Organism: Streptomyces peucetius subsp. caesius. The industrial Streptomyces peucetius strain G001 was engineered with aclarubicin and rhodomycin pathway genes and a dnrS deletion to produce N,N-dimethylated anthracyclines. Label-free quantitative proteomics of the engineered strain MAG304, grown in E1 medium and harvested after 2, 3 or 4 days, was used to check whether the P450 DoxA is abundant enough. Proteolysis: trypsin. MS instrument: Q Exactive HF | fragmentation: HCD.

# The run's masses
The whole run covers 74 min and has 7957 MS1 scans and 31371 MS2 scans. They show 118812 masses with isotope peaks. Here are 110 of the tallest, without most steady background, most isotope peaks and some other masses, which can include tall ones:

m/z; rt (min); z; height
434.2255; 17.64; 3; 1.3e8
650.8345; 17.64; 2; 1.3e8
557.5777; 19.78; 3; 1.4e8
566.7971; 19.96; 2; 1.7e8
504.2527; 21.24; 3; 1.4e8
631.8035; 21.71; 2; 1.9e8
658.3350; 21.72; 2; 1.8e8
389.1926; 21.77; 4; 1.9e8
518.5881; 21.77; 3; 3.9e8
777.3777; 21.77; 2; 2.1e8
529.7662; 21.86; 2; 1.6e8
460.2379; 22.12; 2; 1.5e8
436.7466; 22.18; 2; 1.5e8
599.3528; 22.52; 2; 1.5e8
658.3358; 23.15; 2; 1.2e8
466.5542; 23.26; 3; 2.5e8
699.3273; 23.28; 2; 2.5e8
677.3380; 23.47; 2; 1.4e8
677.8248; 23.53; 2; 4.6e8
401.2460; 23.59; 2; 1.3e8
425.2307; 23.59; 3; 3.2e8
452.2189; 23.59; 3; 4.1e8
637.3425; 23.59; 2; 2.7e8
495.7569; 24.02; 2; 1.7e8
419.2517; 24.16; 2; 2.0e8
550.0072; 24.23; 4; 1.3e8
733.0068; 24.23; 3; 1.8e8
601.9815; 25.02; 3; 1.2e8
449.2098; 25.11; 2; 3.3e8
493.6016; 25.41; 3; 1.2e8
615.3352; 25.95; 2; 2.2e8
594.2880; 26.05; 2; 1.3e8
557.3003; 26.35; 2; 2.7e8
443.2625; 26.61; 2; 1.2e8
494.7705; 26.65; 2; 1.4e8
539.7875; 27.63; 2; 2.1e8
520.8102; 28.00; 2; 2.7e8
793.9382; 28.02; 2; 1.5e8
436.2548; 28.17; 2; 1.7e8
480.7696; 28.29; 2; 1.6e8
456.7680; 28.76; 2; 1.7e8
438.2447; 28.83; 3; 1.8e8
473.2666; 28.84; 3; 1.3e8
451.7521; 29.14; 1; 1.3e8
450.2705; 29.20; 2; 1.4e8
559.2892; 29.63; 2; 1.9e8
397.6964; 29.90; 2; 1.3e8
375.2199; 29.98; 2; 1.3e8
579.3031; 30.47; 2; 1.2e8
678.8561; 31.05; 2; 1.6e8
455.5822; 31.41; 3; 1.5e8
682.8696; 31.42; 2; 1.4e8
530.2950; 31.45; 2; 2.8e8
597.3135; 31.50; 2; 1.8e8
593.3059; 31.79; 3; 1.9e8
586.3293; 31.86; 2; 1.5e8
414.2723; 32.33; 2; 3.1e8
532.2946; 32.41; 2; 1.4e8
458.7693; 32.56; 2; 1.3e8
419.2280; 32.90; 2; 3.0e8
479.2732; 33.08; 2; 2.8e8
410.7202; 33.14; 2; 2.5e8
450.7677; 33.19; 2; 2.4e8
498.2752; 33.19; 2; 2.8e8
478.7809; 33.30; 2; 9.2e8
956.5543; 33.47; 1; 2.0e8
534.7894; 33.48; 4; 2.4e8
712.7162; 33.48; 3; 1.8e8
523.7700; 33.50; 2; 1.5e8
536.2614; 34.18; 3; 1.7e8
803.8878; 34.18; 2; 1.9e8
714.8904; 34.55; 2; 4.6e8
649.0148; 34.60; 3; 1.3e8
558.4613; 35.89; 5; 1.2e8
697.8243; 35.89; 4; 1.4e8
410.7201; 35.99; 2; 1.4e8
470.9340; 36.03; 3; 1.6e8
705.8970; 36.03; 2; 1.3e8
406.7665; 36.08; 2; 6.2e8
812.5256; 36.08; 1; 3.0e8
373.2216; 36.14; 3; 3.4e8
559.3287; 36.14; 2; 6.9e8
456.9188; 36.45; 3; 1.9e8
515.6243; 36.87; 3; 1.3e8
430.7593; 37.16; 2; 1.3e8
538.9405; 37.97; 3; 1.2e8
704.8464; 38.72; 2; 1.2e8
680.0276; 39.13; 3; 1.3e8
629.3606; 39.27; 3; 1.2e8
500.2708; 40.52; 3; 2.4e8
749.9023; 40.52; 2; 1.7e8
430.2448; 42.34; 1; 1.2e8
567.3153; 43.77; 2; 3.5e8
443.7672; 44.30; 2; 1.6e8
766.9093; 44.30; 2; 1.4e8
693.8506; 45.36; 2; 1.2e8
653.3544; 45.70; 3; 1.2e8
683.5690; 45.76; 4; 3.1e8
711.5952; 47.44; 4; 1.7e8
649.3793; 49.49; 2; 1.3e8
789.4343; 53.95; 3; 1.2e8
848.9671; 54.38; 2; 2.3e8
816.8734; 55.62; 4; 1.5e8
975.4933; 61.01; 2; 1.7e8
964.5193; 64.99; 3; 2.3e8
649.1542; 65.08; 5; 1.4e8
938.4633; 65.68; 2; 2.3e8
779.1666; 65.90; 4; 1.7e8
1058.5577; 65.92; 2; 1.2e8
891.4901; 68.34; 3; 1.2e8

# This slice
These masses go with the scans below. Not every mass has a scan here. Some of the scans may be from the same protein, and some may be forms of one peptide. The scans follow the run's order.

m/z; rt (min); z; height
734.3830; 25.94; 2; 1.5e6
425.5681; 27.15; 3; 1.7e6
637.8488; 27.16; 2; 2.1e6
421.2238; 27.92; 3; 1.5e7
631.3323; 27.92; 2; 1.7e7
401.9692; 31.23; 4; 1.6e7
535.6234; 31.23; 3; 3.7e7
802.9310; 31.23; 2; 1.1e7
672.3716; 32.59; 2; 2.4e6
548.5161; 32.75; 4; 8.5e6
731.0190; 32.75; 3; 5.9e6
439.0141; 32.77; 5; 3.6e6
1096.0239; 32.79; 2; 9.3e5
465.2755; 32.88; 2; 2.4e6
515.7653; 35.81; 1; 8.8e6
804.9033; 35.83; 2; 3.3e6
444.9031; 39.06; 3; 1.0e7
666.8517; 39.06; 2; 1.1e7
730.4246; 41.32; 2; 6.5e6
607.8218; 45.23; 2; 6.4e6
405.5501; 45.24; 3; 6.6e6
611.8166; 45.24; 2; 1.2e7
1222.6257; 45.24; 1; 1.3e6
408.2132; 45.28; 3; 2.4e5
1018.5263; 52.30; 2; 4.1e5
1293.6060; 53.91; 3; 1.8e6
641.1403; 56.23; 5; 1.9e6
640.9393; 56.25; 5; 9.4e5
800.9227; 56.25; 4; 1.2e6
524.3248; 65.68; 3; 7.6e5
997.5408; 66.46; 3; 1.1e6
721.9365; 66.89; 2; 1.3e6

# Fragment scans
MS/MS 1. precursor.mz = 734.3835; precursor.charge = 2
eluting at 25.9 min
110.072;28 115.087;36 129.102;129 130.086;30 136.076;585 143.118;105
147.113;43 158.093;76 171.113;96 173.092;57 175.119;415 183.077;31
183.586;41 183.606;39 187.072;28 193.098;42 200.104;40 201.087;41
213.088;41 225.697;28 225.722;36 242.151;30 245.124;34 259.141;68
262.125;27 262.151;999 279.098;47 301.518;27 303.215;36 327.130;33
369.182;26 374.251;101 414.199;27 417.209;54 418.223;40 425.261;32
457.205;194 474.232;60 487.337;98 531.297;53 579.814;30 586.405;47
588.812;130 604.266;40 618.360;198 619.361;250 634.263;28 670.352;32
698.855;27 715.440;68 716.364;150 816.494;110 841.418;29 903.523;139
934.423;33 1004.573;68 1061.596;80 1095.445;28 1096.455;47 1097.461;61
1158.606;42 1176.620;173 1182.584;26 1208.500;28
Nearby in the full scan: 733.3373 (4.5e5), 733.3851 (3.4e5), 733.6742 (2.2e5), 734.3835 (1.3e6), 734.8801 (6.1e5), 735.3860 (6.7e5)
Ranking: {"AGYN[+0.9840]GTSTEVIAKR": "90%"}
Identified fragments: 136.076 (Y immonium), 158.093 (y1-NH3), 175.119 (y1), 303.215 (y2), 374.251 (y3), 487.337 (y4), 531.297 (y10(2+)), 579.814 (y11-H2O(2+)), 586.405 (y5), 588.812 (y11(2+)), 670.352 (y12(2+)), 698.855 (y13(2+)), 715.440 (y6), 816.494 (y7), 903.523 (y8), 1004.573 (y9), 1061.596 (y10), 1158.606 (y11-H2O), 1176.620 (y11)

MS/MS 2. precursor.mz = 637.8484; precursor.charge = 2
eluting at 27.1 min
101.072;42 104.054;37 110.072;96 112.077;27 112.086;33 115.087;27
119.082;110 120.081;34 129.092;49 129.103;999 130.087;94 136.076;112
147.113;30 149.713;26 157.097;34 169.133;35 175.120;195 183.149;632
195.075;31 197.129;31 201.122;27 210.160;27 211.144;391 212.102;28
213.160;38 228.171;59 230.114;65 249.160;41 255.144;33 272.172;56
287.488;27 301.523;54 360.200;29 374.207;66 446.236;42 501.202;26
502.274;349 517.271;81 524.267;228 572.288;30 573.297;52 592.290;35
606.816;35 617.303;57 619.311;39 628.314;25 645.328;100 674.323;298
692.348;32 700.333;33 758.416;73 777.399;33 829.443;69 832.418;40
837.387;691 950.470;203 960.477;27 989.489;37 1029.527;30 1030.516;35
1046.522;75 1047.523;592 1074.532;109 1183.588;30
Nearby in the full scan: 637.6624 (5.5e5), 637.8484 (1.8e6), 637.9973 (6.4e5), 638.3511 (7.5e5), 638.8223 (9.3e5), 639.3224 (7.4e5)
Ranking: {"KVPLYGDGGNVR": "99%"}
Protein: dTDP-glucose 4,6-dehydratase (rfbB, A0ABY6I541)
Identified fragments: 112.086 (R-NH3 immonium), 136.076 (Y immonium), 169.133 (internal VP-CO), 175.120 (y1), 197.129 (internal VP), 210.160 (b2-H2O), 211.144 (b2-NH3), 228.171 (b2), 374.207 (internal PLY), 502.274 (y5), 524.267 (y10(2+)), 617.303 (y6), 674.323 (y7), 837.387 (y8), 950.470 (y9), 1047.523 (y10)

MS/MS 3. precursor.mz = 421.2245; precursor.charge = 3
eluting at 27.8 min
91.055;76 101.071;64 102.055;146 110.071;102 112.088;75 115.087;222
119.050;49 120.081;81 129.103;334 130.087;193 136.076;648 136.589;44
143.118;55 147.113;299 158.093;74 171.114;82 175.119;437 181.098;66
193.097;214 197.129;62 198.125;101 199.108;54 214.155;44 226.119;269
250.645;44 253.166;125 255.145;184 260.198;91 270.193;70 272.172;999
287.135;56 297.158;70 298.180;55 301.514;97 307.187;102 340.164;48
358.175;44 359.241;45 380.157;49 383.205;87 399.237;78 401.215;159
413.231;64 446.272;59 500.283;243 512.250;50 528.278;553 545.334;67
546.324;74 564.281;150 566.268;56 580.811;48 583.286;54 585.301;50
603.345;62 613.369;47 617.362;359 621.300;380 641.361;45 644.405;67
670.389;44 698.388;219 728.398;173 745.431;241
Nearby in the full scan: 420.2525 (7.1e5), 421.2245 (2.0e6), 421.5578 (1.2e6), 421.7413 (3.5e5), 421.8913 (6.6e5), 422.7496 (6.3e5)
Ranking: {"IREELGYEPR": "99%"}
Protein: dTDP-glucose 4,6-dehydratase (rfbB, A0ABY6I541)
Identified fragments: 102.055 (E immonium), 112.088 (R-NH3 immonium), 136.076 (Y immonium), 136.589 (y2(2+)), 143.118 (internal LG-CO), 158.093 (y1-NH3), 171.114 (internal LG), 175.119 (y1), 253.166 (b2-NH3), 255.145 (y2-NH3), 270.193 (b2), 272.172 (y2), 383.205 (y3-H2O), 399.237 (b3), 401.215 (y3), 500.283 (a4), 528.278 (b4), 564.281 (y4), 613.369 (a5), 621.300 (y5), 641.361 (b5), 670.389 (a6), 698.388 (b6)

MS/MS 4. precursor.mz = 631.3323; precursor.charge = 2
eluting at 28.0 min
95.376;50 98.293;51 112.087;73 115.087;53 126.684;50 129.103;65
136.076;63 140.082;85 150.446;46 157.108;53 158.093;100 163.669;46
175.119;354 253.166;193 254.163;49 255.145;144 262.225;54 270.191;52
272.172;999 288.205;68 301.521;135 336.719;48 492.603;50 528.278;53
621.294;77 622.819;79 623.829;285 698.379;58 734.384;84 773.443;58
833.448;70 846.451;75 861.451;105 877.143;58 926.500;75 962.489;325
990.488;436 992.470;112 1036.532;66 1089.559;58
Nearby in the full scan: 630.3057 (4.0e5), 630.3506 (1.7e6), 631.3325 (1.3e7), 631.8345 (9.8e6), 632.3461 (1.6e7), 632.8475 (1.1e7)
The same neutral mass as scan 3, in a different charge state and at about the same time. Recurring here: scan 3's b2, b4, b6, y1, y2 and y5.
Ranking: {"IREELGYEPR": "99%"}
Protein: dTDP-glucose 4,6-dehydratase (rfbB, A0ABY6I541)
Identified fragments: 112.087 (R-NH3 immonium), 136.076 (Y immonium), 157.108 (y1-H2O), 158.093 (y1-NH3), 175.119 (y1), 253.166 (b2-NH3), 254.163 (y2-H2O), 255.145 (y2-NH3), 270.191 (b2), 272.172 (y2), 528.278 (b4), 621.294 (y5), 622.819 (precursor-NH3(2+)), 698.379 (b6), 734.384 (y6), 833.448 (a7), 861.451 (b7), 962.489 (a8), 990.488 (b8), 992.470 (y8)

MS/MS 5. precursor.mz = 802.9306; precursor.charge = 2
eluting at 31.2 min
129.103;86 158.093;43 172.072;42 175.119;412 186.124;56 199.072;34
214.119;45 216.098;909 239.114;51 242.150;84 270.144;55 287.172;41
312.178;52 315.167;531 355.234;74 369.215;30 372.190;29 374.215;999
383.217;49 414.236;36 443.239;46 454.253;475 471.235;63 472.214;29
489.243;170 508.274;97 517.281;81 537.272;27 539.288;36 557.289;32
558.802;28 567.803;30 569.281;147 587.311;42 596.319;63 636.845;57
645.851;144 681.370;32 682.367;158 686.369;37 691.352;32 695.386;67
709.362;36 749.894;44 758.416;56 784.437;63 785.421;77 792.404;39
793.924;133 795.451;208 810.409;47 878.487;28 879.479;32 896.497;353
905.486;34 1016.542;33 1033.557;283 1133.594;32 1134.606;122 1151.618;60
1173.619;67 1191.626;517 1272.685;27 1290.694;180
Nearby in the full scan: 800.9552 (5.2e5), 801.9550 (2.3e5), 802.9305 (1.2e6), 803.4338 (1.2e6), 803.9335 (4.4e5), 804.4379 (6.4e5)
Ranking: {"TNVVGTHTLIDAAHR": "99%"}
Protein: dTDP-glucose 4,6-dehydratase (rfbB, A0ABY6I541)
Identified fragments: 158.093 (y1-NH3), 175.119 (y1), 186.124 (internal NV-CO), 199.072 (b2-NH3), 214.119 (internal NV), 216.098 (b2), 239.114 (internal TH), 287.172 (a3), 312.178 (y2), 315.167 (b3), 383.217 (y3), 414.236 (b4), 454.253 (y4), 508.274 (y9-H2O(2+)), 517.281 (y9(2+)), 558.802 (y10-H2O(2+)), 567.803 (y10(2+)), 569.281 (y5), 587.311 (y11-H2O(2+)), 596.319 (y11(2+)), 636.845 (y12-H2O(2+)), 645.851 (y12(2+)), 681.370 (a7), 682.367 (y6), 691.352 (b7-H2O), 695.386 (y13(2+)), 709.362 (b7), 792.404 (b8-H2O), 793.924 (precursor-H2O(2+)), 795.451 (y7), 810.409 (b8), 878.487 (y8-H2O), 896.497 (y8), 905.486 (b9-H2O), 1033.557 (y9), 1133.594 (b11-H2O), 1134.606 (y10), 1151.618 (b11), 1173.619 (y11-H2O), 1191.626 (y11), 1272.685 (y12-H2O), 1290.694 (y12)

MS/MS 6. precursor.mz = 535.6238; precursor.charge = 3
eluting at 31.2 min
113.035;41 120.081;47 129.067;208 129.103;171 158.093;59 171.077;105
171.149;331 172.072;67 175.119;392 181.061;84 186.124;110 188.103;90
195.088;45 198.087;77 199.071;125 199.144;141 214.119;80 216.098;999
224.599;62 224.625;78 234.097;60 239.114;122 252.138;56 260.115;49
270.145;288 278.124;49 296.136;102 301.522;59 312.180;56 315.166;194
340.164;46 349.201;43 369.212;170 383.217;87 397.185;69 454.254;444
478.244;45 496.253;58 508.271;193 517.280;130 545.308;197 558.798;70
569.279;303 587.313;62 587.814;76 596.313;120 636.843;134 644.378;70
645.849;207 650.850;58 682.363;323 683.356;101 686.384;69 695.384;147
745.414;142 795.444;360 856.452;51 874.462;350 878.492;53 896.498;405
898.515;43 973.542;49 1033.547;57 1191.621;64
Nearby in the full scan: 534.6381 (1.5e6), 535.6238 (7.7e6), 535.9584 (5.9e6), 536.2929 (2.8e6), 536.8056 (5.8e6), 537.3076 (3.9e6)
Same neutral mass as scan 5, in a different charge state and at about the same time. Shared peaks include that scan's y7, y8, y9, y9(2+), y11, y11(2+), y12(2+) and y13(2+).
Ranking: {"TNVVGTHTLIDAAHR": "99%"}
Protein: dTDP-glucose 4,6-dehydratase (rfbB, A0ABY6I541)
Identified fragments: 158.093 (y1-NH3), 171.149 (internal VV-CO), 175.119 (y1), 186.124 (internal NV-CO), 188.103 (a2), 198.087 (b2-H2O), 199.071 (b2-NH3), 199.144 (internal VV), 214.119 (internal NV), 216.098 (b2), 239.114 (internal TH), 278.124 (internal GTH-H2O), 296.136 (internal GTH), 312.180 (y2), 315.166 (b3), 340.164 (internal THT), 383.217 (y3), 397.185 (internal GTHT), 454.254 (y4), 508.271 (y9-H2O(2+)), 517.280 (y9(2+)), 558.798 (y10-H2O(2+)), 569.279 (y5), 587.313 (y11-H2O(2+)), 587.814 (y11-H2O(2+) iso1), 596.313 (y11(2+)), 636.843 (y12-H2O(2+)), 645.849 (y12(2+)), 682.363 (y6), 686.384 (y13-H2O(2+)), 695.384 (y13(2+)), 795.444 (y7), 878.492 (y8-H2O), 896.498 (y8), 1033.547 (y9), 1191.621 (y11)

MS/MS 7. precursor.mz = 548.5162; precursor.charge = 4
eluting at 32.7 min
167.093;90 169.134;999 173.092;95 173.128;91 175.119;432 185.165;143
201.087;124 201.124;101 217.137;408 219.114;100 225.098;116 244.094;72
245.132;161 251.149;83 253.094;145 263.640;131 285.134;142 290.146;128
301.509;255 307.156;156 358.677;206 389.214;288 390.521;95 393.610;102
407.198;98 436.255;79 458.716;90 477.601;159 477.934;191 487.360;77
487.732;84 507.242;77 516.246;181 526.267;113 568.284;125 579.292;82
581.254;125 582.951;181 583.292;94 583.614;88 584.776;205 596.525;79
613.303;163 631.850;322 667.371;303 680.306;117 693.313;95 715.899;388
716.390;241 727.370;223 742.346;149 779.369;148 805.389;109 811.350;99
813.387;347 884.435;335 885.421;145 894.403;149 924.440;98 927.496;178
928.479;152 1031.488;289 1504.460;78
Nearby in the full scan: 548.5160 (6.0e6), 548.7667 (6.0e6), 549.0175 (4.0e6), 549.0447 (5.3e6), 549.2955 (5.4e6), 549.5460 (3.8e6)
Ranking: {"LMAEHDQVVHFAAESHVDR": "99%"}
Protein: dTDP-glucose 4,6-dehydratase (rfbB, A0ABY6I541)
Identified fragments: 175.119 (y1), 217.137 (a2), 245.132 (b2), 263.640 (y4(2+)), 290.146 (y2), 307.156 (y5(2+)), 389.214 (y3), 407.198 (y7(2+)), 507.242 (y9-H2O(2+)), 516.246 (y9(2+)), 526.267 (y4), 582.951 (y15(3+)), 584.776 (y10(2+)), 613.303 (y5), 693.313 (y18(3+)), 742.346 (y6), 805.389 (y14(2+)), 813.387 (y7), 884.435 (y8), 924.440 (b8), 1031.488 (y9)

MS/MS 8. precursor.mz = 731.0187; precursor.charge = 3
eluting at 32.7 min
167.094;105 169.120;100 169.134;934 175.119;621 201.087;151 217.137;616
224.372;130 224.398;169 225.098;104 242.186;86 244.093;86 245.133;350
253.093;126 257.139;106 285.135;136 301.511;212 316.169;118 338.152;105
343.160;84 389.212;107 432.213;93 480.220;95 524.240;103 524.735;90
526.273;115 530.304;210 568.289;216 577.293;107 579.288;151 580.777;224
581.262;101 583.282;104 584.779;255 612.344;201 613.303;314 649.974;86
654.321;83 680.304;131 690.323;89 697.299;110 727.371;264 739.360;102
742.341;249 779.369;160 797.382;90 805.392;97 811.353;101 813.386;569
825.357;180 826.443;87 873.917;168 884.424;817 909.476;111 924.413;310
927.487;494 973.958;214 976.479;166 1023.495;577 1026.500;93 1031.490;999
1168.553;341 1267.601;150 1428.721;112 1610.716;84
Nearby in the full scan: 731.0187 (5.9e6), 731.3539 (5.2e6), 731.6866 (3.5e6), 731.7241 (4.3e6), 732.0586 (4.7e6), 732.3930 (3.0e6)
The same neutral mass as scan 7, in a different charge state and at about the same time. The peaks in common include that scan's y4, y5, y6, y7, y8, y9, y10(2+) and y14(2+).
Ranking: {"LMAEHDQVVHFAAESHVDR": "99%"}
Protein: dTDP-glucose 4,6-dehydratase (rfbB, A0ABY6I541)
Identified fragments: 175.119 (y1), 201.087 (internal AE), 217.137 (a2), 225.098 (internal SH), 244.093 (internal DQ), 245.133 (b2), 253.093 (internal HD), 257.139 (internal HF-CO), 285.135 (internal HF), 316.169 (b3), 343.160 (internal DQV), 389.212 (y3), 480.220 (internal HDQV), 526.273 (y4), 580.777 (b10(2+)), 584.779 (y10(2+)), 613.303 (y5), 654.321 (b11(2+)), 697.299 (b6), 739.360 (y13-NH3(2+)), 742.341 (y6), 805.392 (y14(2+)), 813.386 (y7), 825.357 (b7), 873.917 (y15(2+)), 884.424 (y8), 924.413 (b8), 973.958 (y17(2+)), 1023.495 (b9), 1031.490 (y9), 1168.553 (y10), 1267.601 (y11)

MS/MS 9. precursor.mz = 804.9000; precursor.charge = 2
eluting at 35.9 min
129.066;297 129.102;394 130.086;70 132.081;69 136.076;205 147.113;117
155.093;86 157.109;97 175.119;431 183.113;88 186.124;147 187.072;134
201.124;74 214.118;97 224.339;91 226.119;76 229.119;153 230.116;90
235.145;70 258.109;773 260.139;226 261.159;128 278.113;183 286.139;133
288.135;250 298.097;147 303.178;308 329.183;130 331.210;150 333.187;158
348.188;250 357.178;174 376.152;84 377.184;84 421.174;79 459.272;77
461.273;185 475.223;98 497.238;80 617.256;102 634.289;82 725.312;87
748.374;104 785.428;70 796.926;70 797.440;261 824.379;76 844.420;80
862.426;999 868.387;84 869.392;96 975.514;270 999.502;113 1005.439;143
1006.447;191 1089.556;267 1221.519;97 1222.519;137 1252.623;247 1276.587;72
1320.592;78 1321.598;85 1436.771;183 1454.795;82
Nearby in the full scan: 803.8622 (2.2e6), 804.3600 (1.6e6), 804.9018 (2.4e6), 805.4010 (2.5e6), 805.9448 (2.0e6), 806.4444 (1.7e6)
Ranking: {"AGEVYNIGGGTELSNK": "99%"}
Protein: dTDP-glucose 4,6-dehydratase (rfbB, A0ABY6I541)
Identified fragments: 129.066 (b2), 129.102 (y1-H2O), 130.086 (y1-NH3), 136.076 (Y immonium), 147.113 (y1), 183.113 (internal LS-H2O), 187.072 (internal GE), 201.124 (internal LS), 229.119 (internal EV), 230.116 (a3), 258.109 (b3), 261.159 (y2), 278.113 (internal YN), 286.139 (internal GEV), 329.183 (a4), 348.188 (y3), 357.178 (b4), 377.184 (internal VYN), 461.273 (y4), 617.256 (b6-NH3), 634.289 (b6), 844.420 (y9-H2O), 862.426 (y9), 975.514 (y10), 1089.556 (y11), 1252.623 (y12)

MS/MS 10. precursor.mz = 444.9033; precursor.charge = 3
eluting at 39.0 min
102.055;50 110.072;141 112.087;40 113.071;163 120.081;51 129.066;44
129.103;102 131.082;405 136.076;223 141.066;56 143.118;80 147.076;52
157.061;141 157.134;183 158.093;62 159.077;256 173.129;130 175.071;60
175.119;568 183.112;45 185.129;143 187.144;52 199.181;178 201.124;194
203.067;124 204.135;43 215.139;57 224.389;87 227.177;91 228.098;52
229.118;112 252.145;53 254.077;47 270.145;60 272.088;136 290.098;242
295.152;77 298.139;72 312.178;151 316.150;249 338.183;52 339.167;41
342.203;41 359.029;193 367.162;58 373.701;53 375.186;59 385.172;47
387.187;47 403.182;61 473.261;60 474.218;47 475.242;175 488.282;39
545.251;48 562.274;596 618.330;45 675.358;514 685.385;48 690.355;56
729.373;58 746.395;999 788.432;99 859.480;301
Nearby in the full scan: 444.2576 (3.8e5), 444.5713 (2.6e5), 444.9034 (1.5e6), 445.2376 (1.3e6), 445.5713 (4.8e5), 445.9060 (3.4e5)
Ranking: {"ASSDLIALSYHR": "99%"}
Protein: dTDP-glucose 4,6-dehydratase (rfbB, A0ABY6I541)
Identified fragments: 110.072 (H immonium), 112.087 (R-NH3 immonium), 131.082 (a2), 136.076 (Y immonium), 141.066 (b2-H2O), 147.076 (internal SS-CO), 157.061 (internal SS-H2O), 157.134 (internal IA-CO), 158.093 (y1-NH3), 159.077 (b2), 173.129 (internal LS-CO), 175.071 (internal SS), 175.119 (y1), 183.112 (internal LS-H2O), 185.129 (internal IA), 199.181 (internal LI-CO), 201.124 (internal LS), 203.067 (internal SD), 227.177 (internal LI), 228.098 (b3-H2O), 229.118 (internal DL), 272.088 (internal SSD-H2O), 290.098 (internal SSD), 295.152 (y2-NH3), 298.139 (internal SDL-H2O), 312.178 (y2), 316.150 (internal SDL), 338.183 (y5(2+)), 342.203 (internal DLI), 373.701 (y6(2+)), 403.182 (internal SSDL), 474.218 (b5), 475.242 (y3), 545.251 (y4-NH3), 562.274 (y4), 675.358 (y5), 729.373 (y6-NH3), 746.395 (y6), 859.480 (y7)

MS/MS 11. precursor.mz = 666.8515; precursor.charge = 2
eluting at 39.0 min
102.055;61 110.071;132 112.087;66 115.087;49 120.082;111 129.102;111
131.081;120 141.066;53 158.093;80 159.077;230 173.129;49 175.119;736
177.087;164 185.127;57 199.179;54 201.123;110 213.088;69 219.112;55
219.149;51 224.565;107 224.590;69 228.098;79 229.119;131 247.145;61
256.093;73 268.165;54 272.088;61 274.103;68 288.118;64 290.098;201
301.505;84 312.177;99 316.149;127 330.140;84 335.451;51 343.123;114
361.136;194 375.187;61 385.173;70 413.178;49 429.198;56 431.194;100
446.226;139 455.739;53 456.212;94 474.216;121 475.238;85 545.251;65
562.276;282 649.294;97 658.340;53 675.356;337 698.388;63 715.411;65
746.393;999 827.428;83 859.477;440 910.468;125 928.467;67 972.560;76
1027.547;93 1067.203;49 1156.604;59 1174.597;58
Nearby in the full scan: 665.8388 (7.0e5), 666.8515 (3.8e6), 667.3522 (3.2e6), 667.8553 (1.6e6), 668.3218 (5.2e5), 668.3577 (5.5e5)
Same neutral mass as scan 10, at another charge and at about the same time. The peaks in common include that scan's b5, y1, y2, y3, y4, y5, y6 and y7.
Ranking: {"ASSDLIALSYHR": "99%"}
Protein: dTDP-glucose 4,6-dehydratase (rfbB, A0ABY6I541)
Identified fragments: 110.071 (H immonium), 112.087 (R-NH3 immonium), 131.081 (a2), 141.066 (b2-H2O), 158.093 (y1-NH3), 159.077 (b2), 173.129 (internal LS-CO), 175.119 (y1), 185.127 (internal IA), 201.123 (internal LS), 228.098 (b3-H2O), 229.119 (internal DL), 272.088 (internal SSD-H2O), 290.098 (internal SSD), 312.177 (y2), 316.149 (internal SDL), 343.123 (b4-H2O), 361.136 (b4), 446.226 (a5), 456.212 (b5-H2O), 474.216 (b5), 475.238 (y3), 545.251 (y4-NH3), 562.276 (y4), 658.340 (b7), 675.356 (y5), 746.393 (y6), 859.477 (y7), 972.560 (y8), 1156.604 (y10-H2O)

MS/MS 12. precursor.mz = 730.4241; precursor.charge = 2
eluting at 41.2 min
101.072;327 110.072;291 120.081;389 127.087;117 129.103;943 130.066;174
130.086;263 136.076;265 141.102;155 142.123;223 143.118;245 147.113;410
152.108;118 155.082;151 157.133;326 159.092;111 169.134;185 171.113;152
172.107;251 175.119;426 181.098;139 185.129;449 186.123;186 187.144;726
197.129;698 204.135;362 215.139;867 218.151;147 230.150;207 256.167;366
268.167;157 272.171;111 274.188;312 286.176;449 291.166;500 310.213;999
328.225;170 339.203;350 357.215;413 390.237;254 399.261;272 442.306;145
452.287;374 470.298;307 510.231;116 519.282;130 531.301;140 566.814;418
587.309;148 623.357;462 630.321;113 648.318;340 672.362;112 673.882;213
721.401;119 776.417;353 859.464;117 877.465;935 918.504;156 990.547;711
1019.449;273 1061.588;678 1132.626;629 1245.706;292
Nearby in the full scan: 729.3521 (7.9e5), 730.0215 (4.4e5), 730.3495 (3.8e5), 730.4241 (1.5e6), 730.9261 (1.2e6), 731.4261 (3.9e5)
Ranking: {"LTLAAITKEEVSGK": "99%"}
Identified fragments: 129.103 (y1-H2O), 130.086 (y1-NH3), 147.113 (y1), 157.133 (internal LA-CO), 185.129 (internal LA), 186.123 (y2-H2O), 187.144 (a2), 197.129 (b2-H2O), 204.135 (y2), 215.139 (b2), 230.150 (internal TK), 256.167 (internal LAA), 268.167 (internal TLA-H2O), 286.176 (internal TLA), 291.166 (y3), 310.213 (b3-H2O), 328.225 (b3), 357.215 (internal TLAA), 390.237 (y4), 399.261 (b4), 442.306 (a5), 452.287 (b5-H2O), 470.298 (b5), 519.282 (y5), 531.301 (y10(2+)), 566.814 (y11(2+)), 623.357 (y12(2+)), 648.318 (y6), 673.882 (y13(2+)), 776.417 (y7), 877.465 (y8), 990.547 (y9), 1061.588 (y10), 1132.626 (y11), 1245.706 (y12)

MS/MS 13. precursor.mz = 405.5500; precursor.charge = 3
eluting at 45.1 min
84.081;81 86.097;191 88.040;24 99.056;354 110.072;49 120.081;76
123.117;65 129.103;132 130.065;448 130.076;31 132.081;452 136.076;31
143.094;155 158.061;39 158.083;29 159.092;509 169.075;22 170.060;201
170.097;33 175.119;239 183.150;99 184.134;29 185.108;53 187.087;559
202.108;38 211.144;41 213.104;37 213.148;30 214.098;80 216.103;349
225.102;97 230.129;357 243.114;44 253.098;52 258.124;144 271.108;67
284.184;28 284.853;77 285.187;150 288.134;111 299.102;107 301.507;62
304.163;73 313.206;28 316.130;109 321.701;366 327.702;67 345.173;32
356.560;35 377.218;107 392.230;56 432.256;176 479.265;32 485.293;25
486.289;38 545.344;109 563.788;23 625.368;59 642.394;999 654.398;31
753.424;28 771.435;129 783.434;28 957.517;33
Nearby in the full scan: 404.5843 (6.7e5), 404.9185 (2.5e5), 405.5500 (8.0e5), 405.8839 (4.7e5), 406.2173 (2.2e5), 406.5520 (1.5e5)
Ranking: {"AWWEPLKER": "98%"}
Protein: dTDP-glucose 4,6-dehydratase (rfbB, A0ABY6I541)
Identified fragments: 84.081 (K-NH3 immonium), 86.097 (L/I immonium), 159.092 (W immonium), 175.119 (y1), 183.150 (internal PL-CO), 211.144 (internal PL), 230.129 (a2), 258.124 (b2), 288.134 (internal WE-CO), 304.163 (y2), 316.130 (internal WE), 321.701 (y5(2+)), 377.218 (y6-H2O(2+)), 432.256 (y3), 479.265 (y7(2+)), 545.344 (y4), 563.788 (y8-NH3(2+)), 625.368 (y5-NH3), 642.394 (y5), 753.424 (y6-H2O), 771.435 (y6), 957.517 (y7)

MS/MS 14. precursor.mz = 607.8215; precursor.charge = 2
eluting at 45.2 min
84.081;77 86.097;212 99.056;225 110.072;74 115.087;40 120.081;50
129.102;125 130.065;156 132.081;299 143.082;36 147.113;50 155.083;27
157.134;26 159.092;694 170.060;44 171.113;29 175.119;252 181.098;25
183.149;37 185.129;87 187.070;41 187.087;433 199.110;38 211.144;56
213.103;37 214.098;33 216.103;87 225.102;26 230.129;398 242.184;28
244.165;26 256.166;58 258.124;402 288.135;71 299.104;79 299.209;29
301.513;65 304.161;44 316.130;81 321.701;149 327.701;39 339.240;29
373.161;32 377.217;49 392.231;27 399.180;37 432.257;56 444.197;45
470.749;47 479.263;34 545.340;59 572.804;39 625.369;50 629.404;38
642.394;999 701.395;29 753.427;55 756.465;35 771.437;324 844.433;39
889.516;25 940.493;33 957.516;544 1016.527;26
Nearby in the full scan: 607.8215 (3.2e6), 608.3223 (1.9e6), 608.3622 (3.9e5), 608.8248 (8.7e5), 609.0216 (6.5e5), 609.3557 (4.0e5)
Same neutral mass as scan 13, in a different charge state and at about the same time. Recurring here: that scan's y2, y3, y4, y5, y5(2+), y6, y7 and y7(2+).
Ranking: {"AWWEPLKER": "99%"}
Protein: dTDP-glucose 4,6-dehydratase (rfbB, A0ABY6I541)
Identified fragments: 84.081 (K-NH3 immonium), 86.097 (L/I immonium), 159.092 (W immonium), 175.119 (y1), 183.149 (internal PL-CO), 211.144 (internal PL), 230.129 (a2), 258.124 (b2), 288.135 (internal WE-CO), 304.161 (y2), 316.130 (internal WE), 321.701 (y5(2+)), 339.240 (internal PLK), 377.217 (y6-H2O(2+)), 432.257 (y3), 470.749 (y7-NH3(2+)), 479.263 (y7(2+)), 545.340 (y4), 625.369 (y5-NH3), 642.394 (y5), 753.427 (y6-H2O), 771.437 (y6), 940.493 (y7-NH3), 957.516 (y7)

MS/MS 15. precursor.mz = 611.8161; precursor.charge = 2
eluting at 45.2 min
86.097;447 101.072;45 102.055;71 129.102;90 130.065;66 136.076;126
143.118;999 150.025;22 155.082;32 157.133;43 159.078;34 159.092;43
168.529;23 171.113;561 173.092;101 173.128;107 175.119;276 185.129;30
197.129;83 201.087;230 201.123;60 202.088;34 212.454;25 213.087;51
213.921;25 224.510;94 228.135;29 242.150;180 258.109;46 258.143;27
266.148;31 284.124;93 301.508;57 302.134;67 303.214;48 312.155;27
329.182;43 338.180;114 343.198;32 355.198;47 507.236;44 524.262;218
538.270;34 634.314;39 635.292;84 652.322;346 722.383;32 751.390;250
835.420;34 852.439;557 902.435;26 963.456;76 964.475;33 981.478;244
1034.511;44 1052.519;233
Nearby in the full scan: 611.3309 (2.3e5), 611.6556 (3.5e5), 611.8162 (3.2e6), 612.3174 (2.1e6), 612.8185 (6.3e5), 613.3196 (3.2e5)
Ranking: {"GLAETVQWYR": "99%"}
Protein: dTDP-glucose 4,6-dehydratase (rfbB, A0ABY6I541)
Identified fragments: 86.097 (L/I immonium), 101.072 (Q immonium), 102.055 (E immonium), 136.076 (Y immonium), 143.118 (a2), 157.133 (internal LA-CO), 159.092 (W immonium), 171.113 (b2), 173.092 (internal AE-CO), 173.128 (internal TV-CO), 175.119 (y1), 185.129 (internal LA), 201.087 (internal AE), 201.123 (internal TV), 228.135 (internal VQ), 242.150 (b3), 284.124 (internal AET-H2O), 302.134 (internal AET), 329.182 (internal TVQ), 338.180 (y2), 507.236 (y3-NH3), 524.262 (y3), 634.314 (y4-H2O), 635.292 (y4-NH3), 652.322 (y4), 751.390 (y5), 852.439 (y6), 981.478 (y7), 1034.511 (y8-H2O), 1052.519 (y8)

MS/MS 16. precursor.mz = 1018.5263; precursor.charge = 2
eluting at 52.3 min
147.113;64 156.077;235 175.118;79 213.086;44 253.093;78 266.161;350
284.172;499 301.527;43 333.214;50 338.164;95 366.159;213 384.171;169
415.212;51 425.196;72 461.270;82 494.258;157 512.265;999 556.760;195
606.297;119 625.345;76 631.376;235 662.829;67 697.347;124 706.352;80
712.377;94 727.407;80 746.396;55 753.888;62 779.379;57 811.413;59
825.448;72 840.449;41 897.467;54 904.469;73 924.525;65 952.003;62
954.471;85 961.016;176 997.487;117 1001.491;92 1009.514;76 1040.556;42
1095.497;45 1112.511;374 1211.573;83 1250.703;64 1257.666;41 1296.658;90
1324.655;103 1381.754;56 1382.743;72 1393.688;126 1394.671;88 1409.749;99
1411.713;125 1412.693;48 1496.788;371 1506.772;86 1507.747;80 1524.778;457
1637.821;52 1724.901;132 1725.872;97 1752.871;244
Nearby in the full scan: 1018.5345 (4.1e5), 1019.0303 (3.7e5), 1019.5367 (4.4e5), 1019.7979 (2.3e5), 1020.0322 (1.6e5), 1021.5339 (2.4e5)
Ranking: {"DHLRQEFADVLSLPMHK": "99%"}
Identified fragments: 147.113 (y1), 253.093 (b2), 266.161 (y2-H2O), 284.172 (y2), 366.159 (internal PMH), 415.212 (y3), 494.258 (y4-H2O), 512.265 (y4), 556.760 (b9(2+)), 606.297 (b10(2+)), 625.345 (y5), 662.829 (b11(2+)), 697.347 (b12-H2O(2+)), 706.352 (b12(2+)), 712.377 (y6), 753.888 (b13-H2O(2+)), 779.379 (b6), 811.413 (b14(2+)), 924.525 (y8), 952.003 (y16-H2O(2+)), 961.016 (y16(2+)), 997.487 (b8), 1009.514 (precursor-H2O(2+)), 1112.511 (b9), 1211.573 (b10), 1257.666 (y11), 1324.655 (b11), 1393.688 (b12-H2O), 1394.671 (b12-NH3), 1496.788 (a13), 1506.772 (b13-H2O), 1507.747 (b13-NH3), 1524.778 (b13), 1752.871 (b15)

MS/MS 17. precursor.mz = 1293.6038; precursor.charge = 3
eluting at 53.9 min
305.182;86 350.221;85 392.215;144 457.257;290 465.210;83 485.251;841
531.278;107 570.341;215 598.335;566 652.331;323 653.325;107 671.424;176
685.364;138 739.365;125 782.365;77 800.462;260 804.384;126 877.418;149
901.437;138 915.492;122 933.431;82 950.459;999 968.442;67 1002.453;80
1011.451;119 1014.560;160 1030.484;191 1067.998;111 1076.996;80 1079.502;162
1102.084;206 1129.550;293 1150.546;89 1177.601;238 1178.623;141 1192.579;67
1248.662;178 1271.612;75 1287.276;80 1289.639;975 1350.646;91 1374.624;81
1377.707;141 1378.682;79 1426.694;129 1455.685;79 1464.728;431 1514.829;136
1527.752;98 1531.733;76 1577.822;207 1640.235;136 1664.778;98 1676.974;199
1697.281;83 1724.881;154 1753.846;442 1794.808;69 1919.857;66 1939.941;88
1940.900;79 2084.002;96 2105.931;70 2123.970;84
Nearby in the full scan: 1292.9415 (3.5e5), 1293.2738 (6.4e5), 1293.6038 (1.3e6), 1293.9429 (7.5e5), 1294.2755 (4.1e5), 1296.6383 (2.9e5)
Ranking: {"TFVHISTDEVYGSIDEGSWPETHPLEPNSPYSSAK via the M+2 peak": "99%"}
Protein: dTDP-glucose 4,6-dehydratase (rfbB, A0ABY6I541)
Identified fragments: 305.182 (y3), 350.221 (internal VHI), 392.215 (y4), 457.257 (a4), 465.210 (internal PETH), 485.251 (b4), 570.341 (a5), 598.335 (b5), 652.331 (y6), 685.364 (b6), 739.365 (y7), 877.418 (y16(2+)), 901.437 (b8), 933.431 (y9-NH3), 950.459 (y9), 1030.484 (b9), 1079.502 (y10), 1129.550 (b10), 1192.579 (y11), 1271.612 (y12-H2O), 1287.276 (precursor-NH3(3+)), 1289.639 (y12), 1374.624 (y25(2+)), 1426.694 (y13), 1527.752 (y14), 1531.733 (b14-H2O), 1640.235 (y30(2+)), 1664.778 (b15), 1753.846 (y16), 1919.857 (b18-H2O), 1939.941 (y17), 2084.002 (y19), 2105.931 (b19-H2O), 2123.970 (b19)

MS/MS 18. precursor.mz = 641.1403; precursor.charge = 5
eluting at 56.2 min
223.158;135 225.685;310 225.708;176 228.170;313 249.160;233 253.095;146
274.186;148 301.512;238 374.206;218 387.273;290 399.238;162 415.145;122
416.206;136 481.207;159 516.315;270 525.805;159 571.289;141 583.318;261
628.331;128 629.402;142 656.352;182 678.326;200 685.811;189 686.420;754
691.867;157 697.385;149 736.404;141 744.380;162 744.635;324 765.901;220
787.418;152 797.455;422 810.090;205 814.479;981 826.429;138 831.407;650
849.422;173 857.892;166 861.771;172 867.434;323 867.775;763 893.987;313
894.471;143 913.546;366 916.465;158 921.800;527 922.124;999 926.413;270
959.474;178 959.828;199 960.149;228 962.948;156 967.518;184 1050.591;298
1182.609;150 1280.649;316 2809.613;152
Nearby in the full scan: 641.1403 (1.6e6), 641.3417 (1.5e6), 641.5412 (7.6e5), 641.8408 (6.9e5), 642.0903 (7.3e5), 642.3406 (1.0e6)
Ranking: {"KVPLYGDGGNVRDWLHIDDHVQGIELVR via the M+1 peak": "98%"}
Protein: dTDP-glucose 4,6-dehydratase (rfbB, A0ABY6I541)
Identified fragments: 228.170 (b2), 253.095 (internal DH), 274.186 (y2), 374.206 (internal PLY), 387.273 (y3), 481.207 (internal HIDD), 516.315 (y4), 525.805 (y9(2+)), 583.318 (y10(2+)), 629.402 (y5), 686.420 (y6), 697.385 (y12(2+)), 765.901 (y13(2+)), 797.455 (y7-NH3), 810.090 (y21(3+)), 814.479 (y7), 867.434 (y23(3+)), 867.775 (y23(3+) iso1), 913.546 (y8), 921.800 (y24(3+)), 959.474 (y25(3+)), 1050.591 (y9), 1280.649 (y11)

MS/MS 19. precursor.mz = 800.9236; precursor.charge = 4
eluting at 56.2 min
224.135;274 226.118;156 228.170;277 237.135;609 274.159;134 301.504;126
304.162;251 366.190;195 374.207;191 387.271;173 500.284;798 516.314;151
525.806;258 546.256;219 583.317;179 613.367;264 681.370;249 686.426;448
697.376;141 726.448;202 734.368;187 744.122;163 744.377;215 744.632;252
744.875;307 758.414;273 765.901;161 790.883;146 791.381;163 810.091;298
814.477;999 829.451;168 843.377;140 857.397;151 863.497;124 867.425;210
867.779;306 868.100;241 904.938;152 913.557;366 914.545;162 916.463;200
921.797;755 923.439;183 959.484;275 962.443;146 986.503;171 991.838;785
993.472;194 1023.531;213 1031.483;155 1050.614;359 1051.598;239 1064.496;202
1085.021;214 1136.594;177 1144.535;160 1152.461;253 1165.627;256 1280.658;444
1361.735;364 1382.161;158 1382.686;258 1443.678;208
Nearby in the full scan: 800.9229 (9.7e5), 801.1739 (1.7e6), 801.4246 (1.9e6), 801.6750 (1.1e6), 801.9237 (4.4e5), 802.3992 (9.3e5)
Ranking: {"KVPLYGDGGNVRDWLHIDDHVQGIELVR": "99%"}
Protein: dTDP-glucose 4,6-dehydratase (rfbB, A0ABY6I541)
Identified fragments: 228.170 (b2), 374.207 (internal PLY), 387.271 (y3), 516.314 (y4), 525.806 (y9(2+)), 546.256 (internal PLYGD), 583.317 (y10(2+)), 686.426 (y6), 697.376 (y12(2+)), 765.901 (y13(2+)), 810.091 (y21(3+)), 814.477 (y7), 867.425 (y23(3+)), 913.557 (y8), 921.797 (y24(3+)), 959.484 (y25(3+)), 991.838 (y26(3+)), 1050.614 (y9), 1165.627 (y10), 1280.658 (y11), 1382.161 (y24(2+))

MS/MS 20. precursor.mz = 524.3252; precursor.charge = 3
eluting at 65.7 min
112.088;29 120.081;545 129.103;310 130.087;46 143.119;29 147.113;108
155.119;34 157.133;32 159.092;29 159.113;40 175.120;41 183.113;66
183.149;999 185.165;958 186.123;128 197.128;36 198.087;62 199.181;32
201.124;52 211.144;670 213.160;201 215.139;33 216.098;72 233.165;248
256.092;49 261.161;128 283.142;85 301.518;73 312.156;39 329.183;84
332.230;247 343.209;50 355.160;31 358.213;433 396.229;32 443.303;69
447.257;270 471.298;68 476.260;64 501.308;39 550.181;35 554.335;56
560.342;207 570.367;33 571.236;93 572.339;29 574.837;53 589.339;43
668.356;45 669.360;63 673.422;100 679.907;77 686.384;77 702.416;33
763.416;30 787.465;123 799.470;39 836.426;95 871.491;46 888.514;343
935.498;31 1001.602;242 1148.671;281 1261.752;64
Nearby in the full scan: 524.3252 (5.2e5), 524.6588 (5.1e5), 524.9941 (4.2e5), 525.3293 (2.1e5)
Ranking: {"VIPLFITNLLDGKK": "99%"}
Protein: dTDP-glucose 4,6-dehydratase (rfbB, A0ABY6I541)
Identified fragments: 120.081 (F immonium), 129.103 (y1-H2O), 130.087 (y1-NH3), 147.113 (y1), 183.149 (internal IP-CO), 185.165 (a2), 186.123 (internal GK), 197.128 (internal IT-H2O), 198.087 (internal TN-H2O), 211.144 (internal IP), 213.160 (b2), 215.139 (internal IT), 216.098 (internal TN), 233.165 (internal LF-CO), 261.161 (internal LF), 329.183 (internal ITN), 332.230 (y3), 358.213 (internal PLF), 447.257 (y4), 471.298 (internal IPLF), 501.308 (y9(2+)), 560.342 (y5), 570.367 (b5), 574.837 (y10(2+)), 673.422 (y6), 679.907 (y12(2+)), 686.384 (internal PLFITN), 787.465 (y7), 871.491 (y8-NH3), 888.514 (y8), 1001.602 (y9), 1148.671 (y10), 1261.752 (y11)

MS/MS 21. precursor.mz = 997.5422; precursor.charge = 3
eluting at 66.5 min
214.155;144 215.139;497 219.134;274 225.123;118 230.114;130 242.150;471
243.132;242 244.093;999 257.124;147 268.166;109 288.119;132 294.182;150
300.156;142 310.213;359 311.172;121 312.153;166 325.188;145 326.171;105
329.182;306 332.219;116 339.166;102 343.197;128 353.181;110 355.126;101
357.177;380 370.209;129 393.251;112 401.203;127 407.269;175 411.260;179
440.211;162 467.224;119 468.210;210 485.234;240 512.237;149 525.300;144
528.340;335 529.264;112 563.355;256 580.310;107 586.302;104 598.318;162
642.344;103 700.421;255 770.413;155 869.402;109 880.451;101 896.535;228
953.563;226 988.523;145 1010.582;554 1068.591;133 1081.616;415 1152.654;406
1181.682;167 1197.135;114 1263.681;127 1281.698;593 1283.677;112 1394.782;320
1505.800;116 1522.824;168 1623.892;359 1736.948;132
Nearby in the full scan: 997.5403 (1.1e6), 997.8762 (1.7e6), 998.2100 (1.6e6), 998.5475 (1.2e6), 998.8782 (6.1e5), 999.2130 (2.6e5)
Ranking: {"GGEIQLTDALQQLTQIEAAGGPVHGVLFK": "99%"}
Identified fragments: 214.155 (internal IQ-CO), 215.139 (internal LT), 230.114 (internal TQ), 242.150 (internal IQ), 244.093 (b3), 257.124 (internal QQ), 288.119 (internal TDA), 294.182 (y2), 300.156 (internal GEI), 311.172 (internal GGPV), 325.188 (internal QLT-H2O), 329.182 (a4), 339.166 (b4-H2O), 343.197 (internal QLT), 357.177 (b4), 370.209 (internal LQQ), 401.203 (internal LTDA), 407.269 (y3), 467.224 (b5-H2O), 468.210 (b5-NH3), 485.234 (b5), 563.355 (y5), 580.310 (b6-H2O), 598.318 (b6), 700.421 (y6), 896.535 (y8), 953.563 (y9), 988.523 (y19-NH3(2+)), 1010.582 (y10), 1081.616 (y11), 1152.654 (y12), 1197.135 (y23(2+)), 1263.681 (y13-H2O), 1281.698 (y13), 1283.677 (b26-H2O(2+)), 1394.782 (y14), 1505.800 (y15-NH3), 1522.824 (y15), 1623.892 (y16), 1736.948 (y17)

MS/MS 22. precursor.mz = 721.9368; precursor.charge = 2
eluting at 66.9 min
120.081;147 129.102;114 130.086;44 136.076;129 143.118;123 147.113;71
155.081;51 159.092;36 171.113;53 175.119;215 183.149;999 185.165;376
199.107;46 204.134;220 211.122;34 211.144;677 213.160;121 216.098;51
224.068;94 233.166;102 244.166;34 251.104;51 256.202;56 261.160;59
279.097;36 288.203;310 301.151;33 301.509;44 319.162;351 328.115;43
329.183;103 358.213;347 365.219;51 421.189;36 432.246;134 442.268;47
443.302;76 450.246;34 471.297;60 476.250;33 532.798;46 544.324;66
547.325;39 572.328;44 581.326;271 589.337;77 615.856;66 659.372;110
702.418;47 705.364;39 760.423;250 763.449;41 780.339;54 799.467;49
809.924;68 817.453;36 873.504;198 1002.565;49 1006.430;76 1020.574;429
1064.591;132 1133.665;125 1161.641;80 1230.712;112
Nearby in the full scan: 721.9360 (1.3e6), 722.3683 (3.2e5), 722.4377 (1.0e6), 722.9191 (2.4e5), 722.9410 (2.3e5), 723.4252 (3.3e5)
Compared with scan 20, the neutral mass is about 128.09 Da lighter. Shared peaks include scan 20's b2 and y1. Shifted by that mass: that scan's y3 to 204.134 (y2 here), y4 to 319.162 (y3 here), y5 to 432.246 (y4 here), y7 to 659.372 (y6 here), y8 to 760.423 (y7 here).
Ranking: {"VIPLFITNLLDGK": "99%"}
Protein: dTDP-glucose 4,6-dehydratase (rfbB, A0ABY6I541)
Identified fragments: 120.081 (F immonium), 129.102 (y1-H2O), 130.086 (y1-NH3), 147.113 (y1), 185.165 (a2), 204.134 (y2), 213.160 (b2), 301.151 (y3-H2O), 319.162 (y3), 329.183 (internal ITN), 358.213 (internal PLF), 432.246 (y4), 442.268 (internal ITNL), 471.297 (internal IPLF), 476.250 (internal FITN), 615.856 (y11(2+)), 659.372 (y6), 760.423 (y7), 873.504 (y8), 1002.565 (y9-H2O), 1020.574 (y9), 1133.665 (y10), 1230.712 (y11)
Likely co-fragmented peptide: GLLPPGFSLLGFAR (2+), giving 171.113 (b2), 175.119 (y1), 450.246 (y4), 763.449 (y7), 1064.591 (y10), 1161.641 (y11)

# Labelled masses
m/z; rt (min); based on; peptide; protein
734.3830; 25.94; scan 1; AGYN[+0.9840]GTSTEVIAKR; -
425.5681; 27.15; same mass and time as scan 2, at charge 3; KVPLYGDGGNVR; rfbB
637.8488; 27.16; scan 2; KVPLYGDGGNVR; rfbB
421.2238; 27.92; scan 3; IREELGYEPR; rfbB
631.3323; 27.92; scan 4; IREELGYEPR; rfbB
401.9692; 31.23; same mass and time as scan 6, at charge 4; TNVVGTHTLIDAAHR; rfbB
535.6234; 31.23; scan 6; TNVVGTHTLIDAAHR; rfbB
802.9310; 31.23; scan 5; TNVVGTHTLIDAAHR; rfbB
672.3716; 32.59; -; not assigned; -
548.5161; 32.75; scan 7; LMAEHDQVVHFAAESHVDR; rfbB
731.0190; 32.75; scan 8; LMAEHDQVVHFAAESHVDR; rfbB
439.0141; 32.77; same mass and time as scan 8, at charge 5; LMAEHDQVVHFAAESHVDR; rfbB
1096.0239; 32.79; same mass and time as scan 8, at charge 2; LMAEHDQVVHFAAESHVDR; rfbB
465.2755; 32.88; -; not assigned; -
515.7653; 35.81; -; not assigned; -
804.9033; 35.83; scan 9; AGEVYNIGGGTELSNK; rfbB
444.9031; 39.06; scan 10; ASSDLIALSYHR; rfbB
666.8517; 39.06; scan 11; ASSDLIALSYHR; rfbB
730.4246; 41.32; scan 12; LTLAAITKEEVSGK; -
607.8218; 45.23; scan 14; AWWEPLKER; rfbB
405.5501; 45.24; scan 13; AWWEPLKER; rfbB
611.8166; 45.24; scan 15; GLAETVQWYR; rfbB
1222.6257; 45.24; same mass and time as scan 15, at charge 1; GLAETVQWYR; rfbB
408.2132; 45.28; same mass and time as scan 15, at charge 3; GLAETVQWYR; rfbB
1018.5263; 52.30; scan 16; DHLRQEFADVLSLPMHK; -
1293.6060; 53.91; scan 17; TFVHISTDEVYGSIDEGSWPETHPLEPNSPYSSAK via the M+2 peak; rfbB
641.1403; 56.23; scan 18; KVPLYGDGGNVRDWLHIDDHVQGIELVR via the M+1 peak; rfbB
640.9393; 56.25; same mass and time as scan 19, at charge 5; KVPLYGDGGNVRDWLHIDDHVQGIELVR; rfbB
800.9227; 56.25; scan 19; KVPLYGDGGNVRDWLHIDDHVQGIELVR; rfbB
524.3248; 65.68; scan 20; VIPLFITNLLDGKK; rfbB
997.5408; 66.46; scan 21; GGEIQLTDALQQLTQIEAAGGPVHGVLFK; -
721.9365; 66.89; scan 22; VIPLFITNLLDGK; rfbB

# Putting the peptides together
- Scans 2, 3, 4, 5, 6, 7, 8, 9, 10, 11, 13, 14, 15, 17, 18, 19, 20 and 22: 12 peptides of dTDP-glucose 4,6-dehydratase (rfbB, A0ABY6I541). These scans cover residues 73-91, 102-116, 121-167, 191-231, 236-251, 289-298, 304-313 and 317-325 of its 328 residues.